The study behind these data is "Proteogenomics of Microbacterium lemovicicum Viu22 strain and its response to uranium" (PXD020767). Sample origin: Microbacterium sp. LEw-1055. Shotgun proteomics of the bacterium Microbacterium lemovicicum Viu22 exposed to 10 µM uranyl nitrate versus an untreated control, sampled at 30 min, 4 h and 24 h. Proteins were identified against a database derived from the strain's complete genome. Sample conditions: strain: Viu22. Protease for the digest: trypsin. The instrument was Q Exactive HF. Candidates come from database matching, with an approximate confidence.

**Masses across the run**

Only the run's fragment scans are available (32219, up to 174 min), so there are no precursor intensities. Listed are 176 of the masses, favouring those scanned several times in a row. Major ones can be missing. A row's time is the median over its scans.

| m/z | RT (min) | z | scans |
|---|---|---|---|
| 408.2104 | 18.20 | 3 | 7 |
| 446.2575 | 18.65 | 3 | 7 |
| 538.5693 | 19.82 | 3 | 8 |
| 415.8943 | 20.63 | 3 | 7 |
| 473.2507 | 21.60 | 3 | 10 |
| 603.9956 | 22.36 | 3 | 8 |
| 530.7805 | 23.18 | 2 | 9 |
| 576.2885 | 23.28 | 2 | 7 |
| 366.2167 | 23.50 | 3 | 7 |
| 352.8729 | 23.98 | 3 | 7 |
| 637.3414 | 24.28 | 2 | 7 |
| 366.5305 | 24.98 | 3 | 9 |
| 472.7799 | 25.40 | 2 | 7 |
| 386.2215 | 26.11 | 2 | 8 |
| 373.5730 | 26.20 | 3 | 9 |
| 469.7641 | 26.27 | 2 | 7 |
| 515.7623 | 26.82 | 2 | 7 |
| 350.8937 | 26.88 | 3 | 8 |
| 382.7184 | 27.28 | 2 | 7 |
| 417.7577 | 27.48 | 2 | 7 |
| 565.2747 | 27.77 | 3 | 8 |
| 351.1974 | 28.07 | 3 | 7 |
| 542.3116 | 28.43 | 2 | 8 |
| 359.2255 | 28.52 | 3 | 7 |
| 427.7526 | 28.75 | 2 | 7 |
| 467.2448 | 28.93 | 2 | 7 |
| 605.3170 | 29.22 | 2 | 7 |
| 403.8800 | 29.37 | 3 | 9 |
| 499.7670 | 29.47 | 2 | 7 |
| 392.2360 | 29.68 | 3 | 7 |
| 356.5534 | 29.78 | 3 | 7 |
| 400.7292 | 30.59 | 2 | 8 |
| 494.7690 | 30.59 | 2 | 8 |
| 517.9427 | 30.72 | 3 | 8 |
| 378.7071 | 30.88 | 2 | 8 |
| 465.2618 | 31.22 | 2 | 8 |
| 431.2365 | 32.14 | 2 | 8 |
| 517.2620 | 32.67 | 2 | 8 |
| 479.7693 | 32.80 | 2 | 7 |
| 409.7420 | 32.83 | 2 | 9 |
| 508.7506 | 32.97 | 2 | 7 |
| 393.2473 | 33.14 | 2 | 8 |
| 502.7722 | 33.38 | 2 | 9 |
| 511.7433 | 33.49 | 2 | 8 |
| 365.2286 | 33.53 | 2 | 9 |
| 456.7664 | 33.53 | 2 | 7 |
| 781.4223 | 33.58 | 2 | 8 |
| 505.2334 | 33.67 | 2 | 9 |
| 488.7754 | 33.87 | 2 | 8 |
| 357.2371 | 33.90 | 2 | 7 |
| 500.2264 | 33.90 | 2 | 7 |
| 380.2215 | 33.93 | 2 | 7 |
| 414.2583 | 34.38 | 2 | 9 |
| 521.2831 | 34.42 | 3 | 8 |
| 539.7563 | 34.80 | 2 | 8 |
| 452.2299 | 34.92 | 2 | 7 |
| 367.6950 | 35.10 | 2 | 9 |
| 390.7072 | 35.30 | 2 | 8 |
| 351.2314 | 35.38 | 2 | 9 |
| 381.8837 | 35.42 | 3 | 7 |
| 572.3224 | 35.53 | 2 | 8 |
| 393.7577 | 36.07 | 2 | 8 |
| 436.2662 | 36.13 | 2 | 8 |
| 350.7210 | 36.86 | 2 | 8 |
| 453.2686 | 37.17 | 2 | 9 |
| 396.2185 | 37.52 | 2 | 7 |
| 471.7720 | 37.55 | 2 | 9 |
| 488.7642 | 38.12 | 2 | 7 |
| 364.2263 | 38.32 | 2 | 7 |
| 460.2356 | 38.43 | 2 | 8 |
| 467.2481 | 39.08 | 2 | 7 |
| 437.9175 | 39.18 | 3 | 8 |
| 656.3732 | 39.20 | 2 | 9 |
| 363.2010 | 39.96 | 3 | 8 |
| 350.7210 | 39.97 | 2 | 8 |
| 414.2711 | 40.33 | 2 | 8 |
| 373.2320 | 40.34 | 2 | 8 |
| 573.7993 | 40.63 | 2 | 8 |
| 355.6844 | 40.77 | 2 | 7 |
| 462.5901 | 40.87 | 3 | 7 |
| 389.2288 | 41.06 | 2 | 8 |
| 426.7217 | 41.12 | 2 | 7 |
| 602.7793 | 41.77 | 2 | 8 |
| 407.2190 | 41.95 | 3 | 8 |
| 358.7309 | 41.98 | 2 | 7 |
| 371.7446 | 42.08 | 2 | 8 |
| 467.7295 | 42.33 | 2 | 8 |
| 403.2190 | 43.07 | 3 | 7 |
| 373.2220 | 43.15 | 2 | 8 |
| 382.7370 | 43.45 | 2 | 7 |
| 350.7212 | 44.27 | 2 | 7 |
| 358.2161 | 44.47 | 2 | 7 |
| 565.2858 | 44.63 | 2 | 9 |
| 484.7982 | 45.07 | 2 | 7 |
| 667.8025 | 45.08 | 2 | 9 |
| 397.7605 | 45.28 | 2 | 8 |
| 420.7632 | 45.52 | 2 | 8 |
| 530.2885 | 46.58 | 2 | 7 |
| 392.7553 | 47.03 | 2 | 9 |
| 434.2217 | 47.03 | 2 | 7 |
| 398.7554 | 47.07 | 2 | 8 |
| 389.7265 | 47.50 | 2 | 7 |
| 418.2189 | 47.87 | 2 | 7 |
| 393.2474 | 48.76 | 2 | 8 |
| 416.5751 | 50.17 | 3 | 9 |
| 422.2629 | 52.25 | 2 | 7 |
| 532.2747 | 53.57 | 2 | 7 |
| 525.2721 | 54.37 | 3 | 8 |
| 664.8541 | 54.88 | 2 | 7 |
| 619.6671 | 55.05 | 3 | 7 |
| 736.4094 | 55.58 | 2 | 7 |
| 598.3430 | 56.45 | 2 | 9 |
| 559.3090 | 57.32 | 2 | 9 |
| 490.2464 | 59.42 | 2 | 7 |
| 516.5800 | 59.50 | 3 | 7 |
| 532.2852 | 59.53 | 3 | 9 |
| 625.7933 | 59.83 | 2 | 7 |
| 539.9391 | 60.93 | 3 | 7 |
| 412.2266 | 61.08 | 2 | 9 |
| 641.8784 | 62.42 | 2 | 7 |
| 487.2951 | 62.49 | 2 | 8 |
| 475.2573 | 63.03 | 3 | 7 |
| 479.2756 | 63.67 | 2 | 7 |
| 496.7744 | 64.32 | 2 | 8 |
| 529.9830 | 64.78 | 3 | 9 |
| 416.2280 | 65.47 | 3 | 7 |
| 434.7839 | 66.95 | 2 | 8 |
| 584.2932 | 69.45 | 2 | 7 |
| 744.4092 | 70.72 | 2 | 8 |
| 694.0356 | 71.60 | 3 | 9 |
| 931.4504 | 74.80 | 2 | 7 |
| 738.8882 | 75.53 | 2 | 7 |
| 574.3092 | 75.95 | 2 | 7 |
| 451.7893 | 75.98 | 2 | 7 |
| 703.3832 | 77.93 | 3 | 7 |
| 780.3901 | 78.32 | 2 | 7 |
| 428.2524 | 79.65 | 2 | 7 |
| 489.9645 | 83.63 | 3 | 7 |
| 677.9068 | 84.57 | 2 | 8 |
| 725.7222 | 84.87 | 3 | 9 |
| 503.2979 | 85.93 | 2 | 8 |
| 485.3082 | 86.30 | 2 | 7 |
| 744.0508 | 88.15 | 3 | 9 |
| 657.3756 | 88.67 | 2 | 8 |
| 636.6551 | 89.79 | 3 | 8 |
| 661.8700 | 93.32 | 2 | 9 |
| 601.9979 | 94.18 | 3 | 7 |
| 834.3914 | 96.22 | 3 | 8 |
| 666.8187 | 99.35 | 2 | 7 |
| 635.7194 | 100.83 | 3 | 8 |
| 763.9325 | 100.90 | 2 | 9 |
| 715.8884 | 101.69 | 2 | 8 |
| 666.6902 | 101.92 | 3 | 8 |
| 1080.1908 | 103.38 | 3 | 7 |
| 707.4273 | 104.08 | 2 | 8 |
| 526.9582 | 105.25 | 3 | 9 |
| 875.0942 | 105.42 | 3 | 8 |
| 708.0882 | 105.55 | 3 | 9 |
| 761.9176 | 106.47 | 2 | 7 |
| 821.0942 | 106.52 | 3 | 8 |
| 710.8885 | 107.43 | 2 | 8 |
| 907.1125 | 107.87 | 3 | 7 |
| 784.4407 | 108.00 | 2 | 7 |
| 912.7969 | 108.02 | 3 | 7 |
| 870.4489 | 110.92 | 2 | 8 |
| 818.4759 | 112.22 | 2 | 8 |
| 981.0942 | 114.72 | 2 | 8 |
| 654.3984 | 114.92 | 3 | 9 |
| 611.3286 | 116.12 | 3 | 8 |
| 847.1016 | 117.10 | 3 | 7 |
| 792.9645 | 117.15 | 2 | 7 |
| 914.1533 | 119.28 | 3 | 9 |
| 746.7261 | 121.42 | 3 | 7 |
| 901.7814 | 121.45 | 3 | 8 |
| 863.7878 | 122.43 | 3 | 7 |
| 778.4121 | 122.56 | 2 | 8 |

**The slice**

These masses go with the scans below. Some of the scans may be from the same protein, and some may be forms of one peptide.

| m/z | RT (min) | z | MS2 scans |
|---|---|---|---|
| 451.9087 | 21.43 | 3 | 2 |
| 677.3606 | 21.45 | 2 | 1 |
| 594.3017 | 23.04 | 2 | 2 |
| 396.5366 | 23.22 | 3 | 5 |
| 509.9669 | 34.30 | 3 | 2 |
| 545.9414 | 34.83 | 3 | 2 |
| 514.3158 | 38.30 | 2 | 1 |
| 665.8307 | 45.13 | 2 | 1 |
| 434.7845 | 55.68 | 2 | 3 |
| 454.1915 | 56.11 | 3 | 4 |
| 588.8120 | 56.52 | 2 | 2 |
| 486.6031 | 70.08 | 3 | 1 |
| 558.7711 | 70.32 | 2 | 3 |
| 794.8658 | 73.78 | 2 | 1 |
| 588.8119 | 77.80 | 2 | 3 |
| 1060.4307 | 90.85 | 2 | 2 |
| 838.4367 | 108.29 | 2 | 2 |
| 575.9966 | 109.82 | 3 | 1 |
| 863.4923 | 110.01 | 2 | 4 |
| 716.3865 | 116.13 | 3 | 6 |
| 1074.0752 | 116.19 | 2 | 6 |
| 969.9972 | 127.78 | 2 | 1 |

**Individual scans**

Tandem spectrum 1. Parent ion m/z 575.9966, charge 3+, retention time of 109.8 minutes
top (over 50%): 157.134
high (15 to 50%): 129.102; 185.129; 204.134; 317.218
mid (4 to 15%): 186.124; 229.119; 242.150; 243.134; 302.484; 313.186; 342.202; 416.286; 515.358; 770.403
Call: ALAGLDTQQALEVVLGK 90%
Annotated peaks:
- y1-H2O+, 129.102
- a2+, 157.134
- b2+, 185.129
- y2-H2O+, 186.124
- y2+, 204.134
- internal LD, 229.119
- internal LAG, 242.150
- internal LE, 243.134
- b4+, 313.186
- y3+, 317.218
- internal LEV, 342.202
- y4+, 416.286
- y5+, 515.358
- b8+, 770.403

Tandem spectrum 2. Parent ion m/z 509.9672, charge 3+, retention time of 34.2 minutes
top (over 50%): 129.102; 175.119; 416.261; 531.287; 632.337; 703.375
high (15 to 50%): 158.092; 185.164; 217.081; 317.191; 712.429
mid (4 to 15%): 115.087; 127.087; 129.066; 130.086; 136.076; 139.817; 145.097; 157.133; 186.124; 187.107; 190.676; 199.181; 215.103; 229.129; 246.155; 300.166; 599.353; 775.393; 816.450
Call: AGKKDVLIATDVAAR 99%
Annotated peaks:
- b2+, 129.066
- y1-NH3+, 158.092
- y1+, 175.119
- internal GK, 186.124
- internal DV-CO, 187.107
- internal DV, 215.103
- internal TD, 217.081
- y2-NH3+, 229.129
- y2+, 246.155
- y3-NH3+, 300.166
- y3+, 317.191
- y4+, 416.261
- y5+, 531.287
- b6+, 599.353
- y6+, 632.337
- y7+, 703.375
- b7+, 712.429
- y8+, 816.450

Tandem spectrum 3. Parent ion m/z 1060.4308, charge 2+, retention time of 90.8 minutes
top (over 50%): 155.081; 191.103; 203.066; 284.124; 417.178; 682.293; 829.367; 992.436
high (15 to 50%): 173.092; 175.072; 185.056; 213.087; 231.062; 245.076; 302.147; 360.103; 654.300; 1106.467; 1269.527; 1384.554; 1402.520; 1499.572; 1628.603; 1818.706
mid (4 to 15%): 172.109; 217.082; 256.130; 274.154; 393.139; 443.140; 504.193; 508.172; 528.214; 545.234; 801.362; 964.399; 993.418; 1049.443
Call: none found

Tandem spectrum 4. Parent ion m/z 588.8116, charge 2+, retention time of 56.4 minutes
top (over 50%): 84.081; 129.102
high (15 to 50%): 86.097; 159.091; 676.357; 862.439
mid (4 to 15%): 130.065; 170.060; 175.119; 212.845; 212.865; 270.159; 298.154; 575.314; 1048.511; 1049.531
Call: KWWTGELTR 75%; or KWWTGEITR 20%
The sequence fits with Ile and with Leu.
Annotated peaks, assuming the first:
- immonium K-NH3, 84.081
- immonium L/I, 86.097
- immonium W, 159.091
- y1+, 175.119
- b2-NH3+, 298.154
- y5+, 575.314
- y6+, 676.357
- y7+, 862.439
- y8+, 1048.511

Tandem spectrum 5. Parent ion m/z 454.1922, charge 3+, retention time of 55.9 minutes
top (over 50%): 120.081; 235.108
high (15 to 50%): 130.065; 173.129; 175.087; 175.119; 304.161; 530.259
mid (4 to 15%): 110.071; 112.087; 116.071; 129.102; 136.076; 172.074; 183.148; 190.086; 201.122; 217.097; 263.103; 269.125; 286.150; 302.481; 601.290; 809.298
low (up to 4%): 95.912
Call: unassigned

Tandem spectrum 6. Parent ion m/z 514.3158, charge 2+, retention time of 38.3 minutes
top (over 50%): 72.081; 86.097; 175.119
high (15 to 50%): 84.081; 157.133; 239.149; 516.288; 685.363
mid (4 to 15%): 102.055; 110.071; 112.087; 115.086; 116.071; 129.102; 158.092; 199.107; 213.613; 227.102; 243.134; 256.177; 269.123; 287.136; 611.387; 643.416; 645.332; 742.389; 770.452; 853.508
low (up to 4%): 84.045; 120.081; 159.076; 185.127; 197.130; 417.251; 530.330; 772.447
Call: VRELILER 99%
Annotated peaks:
- immonium V, 72.081
- immonium E-H2O, 84.045
- immonium L/I, 86.097
- immonium E, 102.055
- immonium R-NH3, 112.087
- y1-NH3+, 158.092
- y1+, 175.119
- b2-NH3+, 239.149
- internal EL, 243.134
- b2+, 256.177
- y2-NH3+, 287.136
- y3+, 417.251
- y4+, 530.330
- b5+, 611.387
- y5+, 643.416
- y6+, 772.447
- b7+, 853.508

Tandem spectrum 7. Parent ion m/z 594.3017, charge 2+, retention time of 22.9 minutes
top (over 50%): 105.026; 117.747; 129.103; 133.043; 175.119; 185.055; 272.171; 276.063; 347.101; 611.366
Call: C[+57.0215]DANVSLRPR 90%
Annotated peaks:
- a1+, 133.043
- y1+, 175.119
- y2+, 272.171
- b2+, 276.063
- b3+, 347.101
- y5-NH3+, 611.366

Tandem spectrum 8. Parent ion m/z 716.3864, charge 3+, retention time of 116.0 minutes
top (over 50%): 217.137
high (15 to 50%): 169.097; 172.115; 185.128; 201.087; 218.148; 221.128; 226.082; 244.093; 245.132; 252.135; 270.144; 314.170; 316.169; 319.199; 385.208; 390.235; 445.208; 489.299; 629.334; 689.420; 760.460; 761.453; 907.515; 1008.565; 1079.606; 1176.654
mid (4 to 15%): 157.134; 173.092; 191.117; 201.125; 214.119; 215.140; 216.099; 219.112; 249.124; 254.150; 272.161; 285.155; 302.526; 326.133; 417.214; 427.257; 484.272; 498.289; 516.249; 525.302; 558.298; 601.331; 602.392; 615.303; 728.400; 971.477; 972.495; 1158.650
Call: MLAELAVNEPATFASLVATAK 99%
Annotated peaks:
- internal LA-CO, 157.134
- internal PA, 169.097
- internal AT, 173.092
- internal LA, 185.128
- internal FA-CO, 191.117
- internal AE, 201.087
- y2-NH3+, 201.125
- internal VN, 214.119
- internal NE-CO, 216.099
- a2+, 217.137
- y2+, 218.148
- internal FA, 219.112
- internal TF-CO, 221.128
- internal NE-H2O, 226.082
- internal NE, 244.093
- b2+, 245.132
- internal TF, 249.124
- internal PAT-H2O, 252.135
- internal ASL-H2O, 254.150
- internal PAT, 270.144
- internal ASL, 272.161
- internal AVN, 285.155
- internal LAE, 314.170
- b3+, 316.169
- y3+, 319.199
- internal AELA, 385.208
- y4+, 390.235
- a4+, 417.214
- internal LAEL, 427.257
- b4+, 445.208
- y5+, 489.299
- b5+, 558.298
- y6+, 602.392
- b6+, 629.334
- y7+, 689.420
- b7+, 728.400
- y8+, 760.460
- y9+, 907.515
- b9+, 971.477
- y10+, 1008.565
- y11+, 1079.606
- y12-H2O+, 1158.650
- y12+, 1176.654

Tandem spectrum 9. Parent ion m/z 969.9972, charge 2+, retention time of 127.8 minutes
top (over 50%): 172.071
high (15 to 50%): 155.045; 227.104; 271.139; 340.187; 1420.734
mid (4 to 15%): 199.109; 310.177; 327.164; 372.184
Call: GNVFTPELIETWIEYK 90%
Annotated peaks:
- b2-NH3+, 155.045
- b2+, 172.071
- internal TP, 199.109
- internal PE, 227.104
- b3+, 271.139
- y2+, 310.177
- internal PEL, 340.187
- y11+, 1420.734

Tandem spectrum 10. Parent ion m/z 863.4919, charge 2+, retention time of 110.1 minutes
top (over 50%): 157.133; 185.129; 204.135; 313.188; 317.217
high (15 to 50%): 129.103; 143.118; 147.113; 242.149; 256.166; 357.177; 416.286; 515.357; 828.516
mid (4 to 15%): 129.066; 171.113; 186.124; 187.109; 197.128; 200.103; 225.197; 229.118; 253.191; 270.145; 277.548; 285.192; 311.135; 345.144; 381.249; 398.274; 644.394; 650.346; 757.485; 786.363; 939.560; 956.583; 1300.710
The same neutral mass as scan 1, at another charge and at about the same time. Recurring here: scan 1's b2+, b4+, y2+, y3+, y4+ and y5+.
Call: ALAGLDTQQALEVVLGK 99%
Annotated peaks:
- internal AG, 129.066
- y1-H2O+, 129.103
- internal GL-CO, 143.118
- y1+, 147.113
- a2+, 157.133
- internal GL, 171.113
- b2+, 185.129
- y2-H2O+, 186.124
- y2-NH3+, 187.109
- internal QA, 200.103
- y2+, 204.135
- internal LD, 229.118
- internal LAG, 242.149
- b3+, 256.166
- a4+, 285.192
- b4+, 313.188
- y3+, 317.217
- internal AGLD, 357.177
- y4-H2O+, 398.274
- y4+, 416.286
- y5+, 515.357
- y6+, 644.394
- y7+, 757.485
- y8+, 828.516
- y9-NH3+, 939.560
- y9+, 956.583
- y12+, 1300.710

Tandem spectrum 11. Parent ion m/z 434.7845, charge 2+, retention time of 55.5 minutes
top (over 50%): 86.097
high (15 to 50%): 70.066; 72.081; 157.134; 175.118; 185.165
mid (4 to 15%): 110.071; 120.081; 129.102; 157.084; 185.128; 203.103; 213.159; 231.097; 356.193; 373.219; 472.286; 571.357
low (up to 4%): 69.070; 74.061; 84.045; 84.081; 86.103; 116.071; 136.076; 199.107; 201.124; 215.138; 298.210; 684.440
Call: ALIVVPTR 99%
Annotated peaks:
- immonium P, 70.066
- immonium V, 72.081
- immonium T, 74.061
- immonium L/I, 86.097
- a2+, 157.134
- y1+, 175.118
- b2+, 185.128
- internal IV-CO, 185.165
- internal PT, 199.107
- internal IV, 213.159
- b3+, 298.210
- y3-NH3+, 356.193
- y3+, 373.219
- y4+, 472.286
- y5+, 571.357
- y6+, 684.440

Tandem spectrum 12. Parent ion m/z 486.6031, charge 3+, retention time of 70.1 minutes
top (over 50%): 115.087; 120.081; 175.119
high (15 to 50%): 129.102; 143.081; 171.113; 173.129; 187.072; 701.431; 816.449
Call: AALGESLDKLGLDR 90%
Annotated peaks:
- a2+, 115.087
- b2+, 143.081
- internal LG, 171.113
- y1+, 175.119
- internal GE, 187.072
- y6+, 701.431
- y7+, 816.449

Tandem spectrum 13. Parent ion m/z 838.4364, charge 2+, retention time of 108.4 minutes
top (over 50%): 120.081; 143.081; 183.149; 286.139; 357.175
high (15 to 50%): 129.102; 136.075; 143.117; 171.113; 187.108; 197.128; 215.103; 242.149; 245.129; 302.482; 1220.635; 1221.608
Call: AAVDVPILANMTEFGK 90%
Annotated peaks:
- immonium F, 120.081
- y1-H2O+, 129.102
- b2+, 143.081
- internal AV-CO, 143.117
- internal AV, 171.113
- y2-NH3+, 187.108
- internal VP, 197.128
- internal VD, 215.103
- b3+, 242.149
- internal AVD, 286.139
- b4+, 357.175
- y11+, 1220.635

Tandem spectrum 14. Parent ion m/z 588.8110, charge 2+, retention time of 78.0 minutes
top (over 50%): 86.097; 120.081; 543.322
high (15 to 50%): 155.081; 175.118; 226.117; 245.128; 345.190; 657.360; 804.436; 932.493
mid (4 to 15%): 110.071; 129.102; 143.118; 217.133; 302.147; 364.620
Call: FPGAFNPLSAR 99%
Annotated peaks:
- immonium L/I, 86.097
- immonium F, 120.081
- internal PG, 155.081
- y1+, 175.118
- a2+, 217.133
- internal PGA, 226.117
- b2+, 245.128
- b3+, 302.147
- y5+, 543.322
- y6+, 657.360
- y7+, 804.436
- y9+, 932.493

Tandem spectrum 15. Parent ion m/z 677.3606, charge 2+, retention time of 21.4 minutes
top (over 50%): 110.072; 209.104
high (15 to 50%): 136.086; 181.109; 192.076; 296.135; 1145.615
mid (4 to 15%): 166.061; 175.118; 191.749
Call: AHSLDKDEVIAR 90%
Annotated peaks:
- immonium H, 110.072
- y1+, 175.118
- a2+, 181.109
- b2+, 209.104
- b3+, 296.135
- y10+, 1145.615

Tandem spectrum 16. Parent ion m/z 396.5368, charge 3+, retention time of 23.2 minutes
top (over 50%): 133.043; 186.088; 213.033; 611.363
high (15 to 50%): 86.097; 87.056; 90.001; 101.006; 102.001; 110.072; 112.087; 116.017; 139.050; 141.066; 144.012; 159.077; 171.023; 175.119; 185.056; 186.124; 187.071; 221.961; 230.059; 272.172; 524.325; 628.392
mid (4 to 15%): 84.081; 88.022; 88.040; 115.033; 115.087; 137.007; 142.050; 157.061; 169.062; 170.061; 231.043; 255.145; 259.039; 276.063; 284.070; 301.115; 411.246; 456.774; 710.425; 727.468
Same neutral mass as scan 7, at another charge and at about the same time. The peaks in common include scan 7's b2+, y1+ and y2+.
Call: C[+57.0215]DANVSLRPR 99%
Annotated peaks:
- immonium L/I, 86.097
- immonium N, 87.056
- immonium D, 88.040
- immonium R-NH3, 112.087
- a1+, 133.043
- y1+, 175.119
- y2-NH3+, 255.145
- y2+, 272.172
- b2+, 276.063
- internal DAN, 301.115
- y3-NH3+, 411.246
- y8++, 456.774
- y4-NH3+, 524.325
- y5-NH3+, 611.363
- y5+, 628.392
- y6-NH3+, 710.425
- y6+, 727.468

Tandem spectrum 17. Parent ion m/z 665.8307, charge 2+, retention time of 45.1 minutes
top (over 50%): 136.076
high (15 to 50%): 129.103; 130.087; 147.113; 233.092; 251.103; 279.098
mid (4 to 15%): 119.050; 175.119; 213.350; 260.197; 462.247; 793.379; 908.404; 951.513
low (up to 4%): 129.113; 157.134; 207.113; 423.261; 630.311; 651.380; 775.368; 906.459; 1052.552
Call: YDTGDKLDYIK 99%
Annotated peaks:
- y1-H2O+, 129.103
- y1-NH3+, 130.087
- immonium Y, 136.076
- y1+, 147.113
- a2+, 251.103
- y2+, 260.197
- b2+, 279.098
- y3+, 423.261
- y5+, 651.380
- b7-H2O+, 775.368
- b7+, 793.379
- b8+, 908.404
- y8+, 951.513
- y9+, 1052.552

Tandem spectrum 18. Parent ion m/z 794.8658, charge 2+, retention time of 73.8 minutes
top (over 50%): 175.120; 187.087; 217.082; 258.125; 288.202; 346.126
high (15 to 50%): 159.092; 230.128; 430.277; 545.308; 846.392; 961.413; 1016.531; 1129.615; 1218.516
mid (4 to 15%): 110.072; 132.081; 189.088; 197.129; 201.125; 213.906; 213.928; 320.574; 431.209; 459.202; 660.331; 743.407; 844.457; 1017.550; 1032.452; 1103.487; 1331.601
Call: AWIDAADADDDAIAR 99%
Annotated peaks:
- immonium W, 159.092
- y1+, 175.120
- a2+, 230.128
- b2+, 258.125
- y4+, 430.277
- y5+, 545.308
- y6+, 660.331
- y8+, 846.392
- y9+, 961.413
- y10+, 1032.452
- y11+, 1103.487
- y12+, 1218.516
- y13+, 1331.601
Further peaks fit a co-eluting peptide: SEEILTATGVSPDLR (2+, m/z 794.41): b2+ 217.082, y2+ 288.202, b3+ 346.126, y7+ 743.407, y10+ 1016.531, y11+ 1129.615

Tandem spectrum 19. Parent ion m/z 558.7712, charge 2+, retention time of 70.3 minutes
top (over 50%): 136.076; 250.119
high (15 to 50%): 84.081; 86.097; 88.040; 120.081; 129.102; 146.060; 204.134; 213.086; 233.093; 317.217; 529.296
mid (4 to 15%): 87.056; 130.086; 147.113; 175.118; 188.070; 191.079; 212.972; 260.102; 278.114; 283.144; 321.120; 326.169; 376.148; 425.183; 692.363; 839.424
Call: NYFYPDLGK 99%
Annotated peaks:
- immonium K-NH3, 84.081
- immonium L/I, 86.097
- a1+, 87.056
- immonium D, 88.040
- immonium F, 120.081
- y1-H2O+, 129.102
- y1-NH3+, 130.086
- immonium Y, 136.076
- y1+, 147.113
- y2+, 204.134
- internal PD, 213.086
- a2+, 250.119
- b2-H2O+, 260.102
- b2+, 278.114
- y3+, 317.217
- internal PDL, 326.169
- internal YPD, 376.148
- b3+, 425.183
- y5+, 529.296
- y6+, 692.363
- y7+, 839.424

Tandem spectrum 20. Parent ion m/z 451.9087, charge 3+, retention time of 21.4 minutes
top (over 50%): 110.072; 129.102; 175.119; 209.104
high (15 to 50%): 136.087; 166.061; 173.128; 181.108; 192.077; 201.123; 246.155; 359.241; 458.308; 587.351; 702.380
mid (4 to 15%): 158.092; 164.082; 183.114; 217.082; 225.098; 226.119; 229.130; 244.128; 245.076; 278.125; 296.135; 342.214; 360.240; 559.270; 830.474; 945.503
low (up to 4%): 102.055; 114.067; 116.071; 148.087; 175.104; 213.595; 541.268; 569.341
Same neutral mass as scan 15, at another charge and at about the same time. The peaks in common include that scan's b2+, b3+ and y1+.
Call: AHSLDKDEVIAR 99%
Annotated peaks:
- immonium E, 102.055
- immonium H, 110.072
- y1-NH3+, 158.092
- internal SL-CO, 173.128
- y1+, 175.119
- a2+, 181.108
- internal SL-H2O, 183.114
- internal SL, 201.123
- b2+, 209.104
- internal DE-CO, 217.082
- internal HS, 225.098
- y2-NH3+, 229.130
- internal DK, 244.128
- internal DE, 245.076
- y2+, 246.155
- b3-H2O+, 278.125
- b3+, 296.135
- y3-NH3+, 342.214
- y3+, 359.241
- y4+, 458.308
- y5-H2O+, 569.341
- y5+, 587.351
- y6+, 702.380
- y7+, 830.474
- y8+, 945.503

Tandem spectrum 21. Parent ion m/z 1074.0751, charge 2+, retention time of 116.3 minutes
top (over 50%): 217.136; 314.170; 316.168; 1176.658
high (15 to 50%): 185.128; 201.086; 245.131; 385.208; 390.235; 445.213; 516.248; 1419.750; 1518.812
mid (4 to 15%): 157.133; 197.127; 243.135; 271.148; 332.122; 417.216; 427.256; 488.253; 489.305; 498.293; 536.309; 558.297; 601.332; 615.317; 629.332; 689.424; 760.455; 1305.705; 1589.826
The same neutral mass as scan 8, in a different charge state and at about the same time. Shared peaks include scan 8's b4+, b5+, b6+, y4+, y5+, y7+, y8+ and y12+.
Call: MLAELAVNEPATFASLVATAK 99%
Annotated peaks:
- internal LA-CO, 157.133
- internal LA, 185.128
- internal AE, 201.086
- a2+, 217.136
- internal EL, 243.135
- b2+, 245.131
- internal LAE, 314.170
- b3+, 316.168
- internal AELA, 385.208
- y4+, 390.235
- a4+, 417.216
- internal LAEL, 427.256
- b4+, 445.213
- internal PATFA, 488.253
- y5+, 489.305
- b5+, 558.297
- b6+, 629.332
- y7+, 689.424
- y8+, 760.455
- y12+, 1176.658
- y13+, 1305.705
- y14+, 1419.750
- y15+, 1518.812

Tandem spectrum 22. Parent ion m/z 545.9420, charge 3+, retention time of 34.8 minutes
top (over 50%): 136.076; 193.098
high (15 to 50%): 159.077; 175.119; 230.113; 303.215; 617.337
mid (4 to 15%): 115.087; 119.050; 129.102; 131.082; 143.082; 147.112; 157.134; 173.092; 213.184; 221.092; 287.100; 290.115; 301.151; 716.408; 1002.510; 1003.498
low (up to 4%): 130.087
Call: GYSAAAINGDVAQDKR 90%
Annotated peaks:
- internal AA-CO, 115.087
- internal SA-CO, 131.082
- immonium Y, 136.076
- internal AA, 143.082
- internal SA, 159.077
- y1+, 175.119
- a2+, 193.098
- b2+, 221.092
- internal SAA, 230.113
- internal NGD, 287.100
- b3-H2O+, 290.115
- internal SAAA, 301.151
- y2+, 303.215
- y5+, 617.337
- y6+, 716.408

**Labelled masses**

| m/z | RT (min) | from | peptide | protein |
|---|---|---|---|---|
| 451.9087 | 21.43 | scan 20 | AHSLDKDEVIAR | RNA helicase (A0A147EZJ6) |
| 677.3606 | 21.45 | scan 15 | AHSLDKDEVIAR | RNA helicase (A0A147EZJ6) |
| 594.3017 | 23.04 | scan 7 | C[+57.0215]DANVSLRPR | gatB |
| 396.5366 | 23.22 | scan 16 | C[+57.0215]DANVSLRPR | gatB |
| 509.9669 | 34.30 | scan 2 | AGKKDVLIATDVAAR | RNA helicase (A0A147EZJ6) |
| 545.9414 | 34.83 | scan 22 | GYSAAAINGDVAQDKR | - |
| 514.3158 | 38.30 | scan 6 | VRELILER | a variant or close relative of gatB |
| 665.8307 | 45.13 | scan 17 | YDTGDKLDYIK | - |
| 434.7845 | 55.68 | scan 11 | ALIVVPTR | RNA helicase (A0A147EZJ6) |
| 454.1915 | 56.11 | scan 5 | unknown | - |
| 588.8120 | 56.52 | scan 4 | KWWTGELTR (I or L uncertain) | gatB |
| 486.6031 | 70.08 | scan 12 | AALGESLDKLGLDR | - |
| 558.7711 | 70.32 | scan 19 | NYFYPDLGK | gatB |
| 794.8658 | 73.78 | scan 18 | AWIDAADADDDAIAR | - |
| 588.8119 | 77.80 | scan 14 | FPGAFNPLSAR | Methylisocitrate lyase (A0A147EVG9) |
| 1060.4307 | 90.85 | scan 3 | unknown | - |
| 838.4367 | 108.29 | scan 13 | AAVDVPILANMTEFGK | Methylisocitrate lyase (A0A147EVG9) |
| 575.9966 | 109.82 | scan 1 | ALAGLDTQQALEVVLGK | - |
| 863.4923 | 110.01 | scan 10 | ALAGLDTQQALEVVLGK | - |
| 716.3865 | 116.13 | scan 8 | MLAELAVNEPATFASLVATAK | - |
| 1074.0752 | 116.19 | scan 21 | MLAELAVNEPATFASLVATAK | - |
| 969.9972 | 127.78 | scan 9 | GNVFTPELIETWIEYK | - |

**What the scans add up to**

- Scans 2, 11, 15 and 20: 3 peptides of RNA helicase (NS220_04030, A0A147EZJ6, Microbacterium testaceum). These scans cover residues 74-81, 225-236 and 291-305 of its 487 residues.
- Scans 4, 6, 7, 16 and 19: 4 peptides of Aspartyl/glutamyl-tRNA(Asn/Gln) amidotransferase subunit B (gatB, A0A2T7WN55, Microbacterium testaceum) or of its close relatives.
- Scans 13 and 14: 2 peptides of Methylisocitrate lyase (NS220_12160, A0A147EVG9, Microbacterium testaceum). These scans cover residues 27-37 and 204-219 of its 300 residues.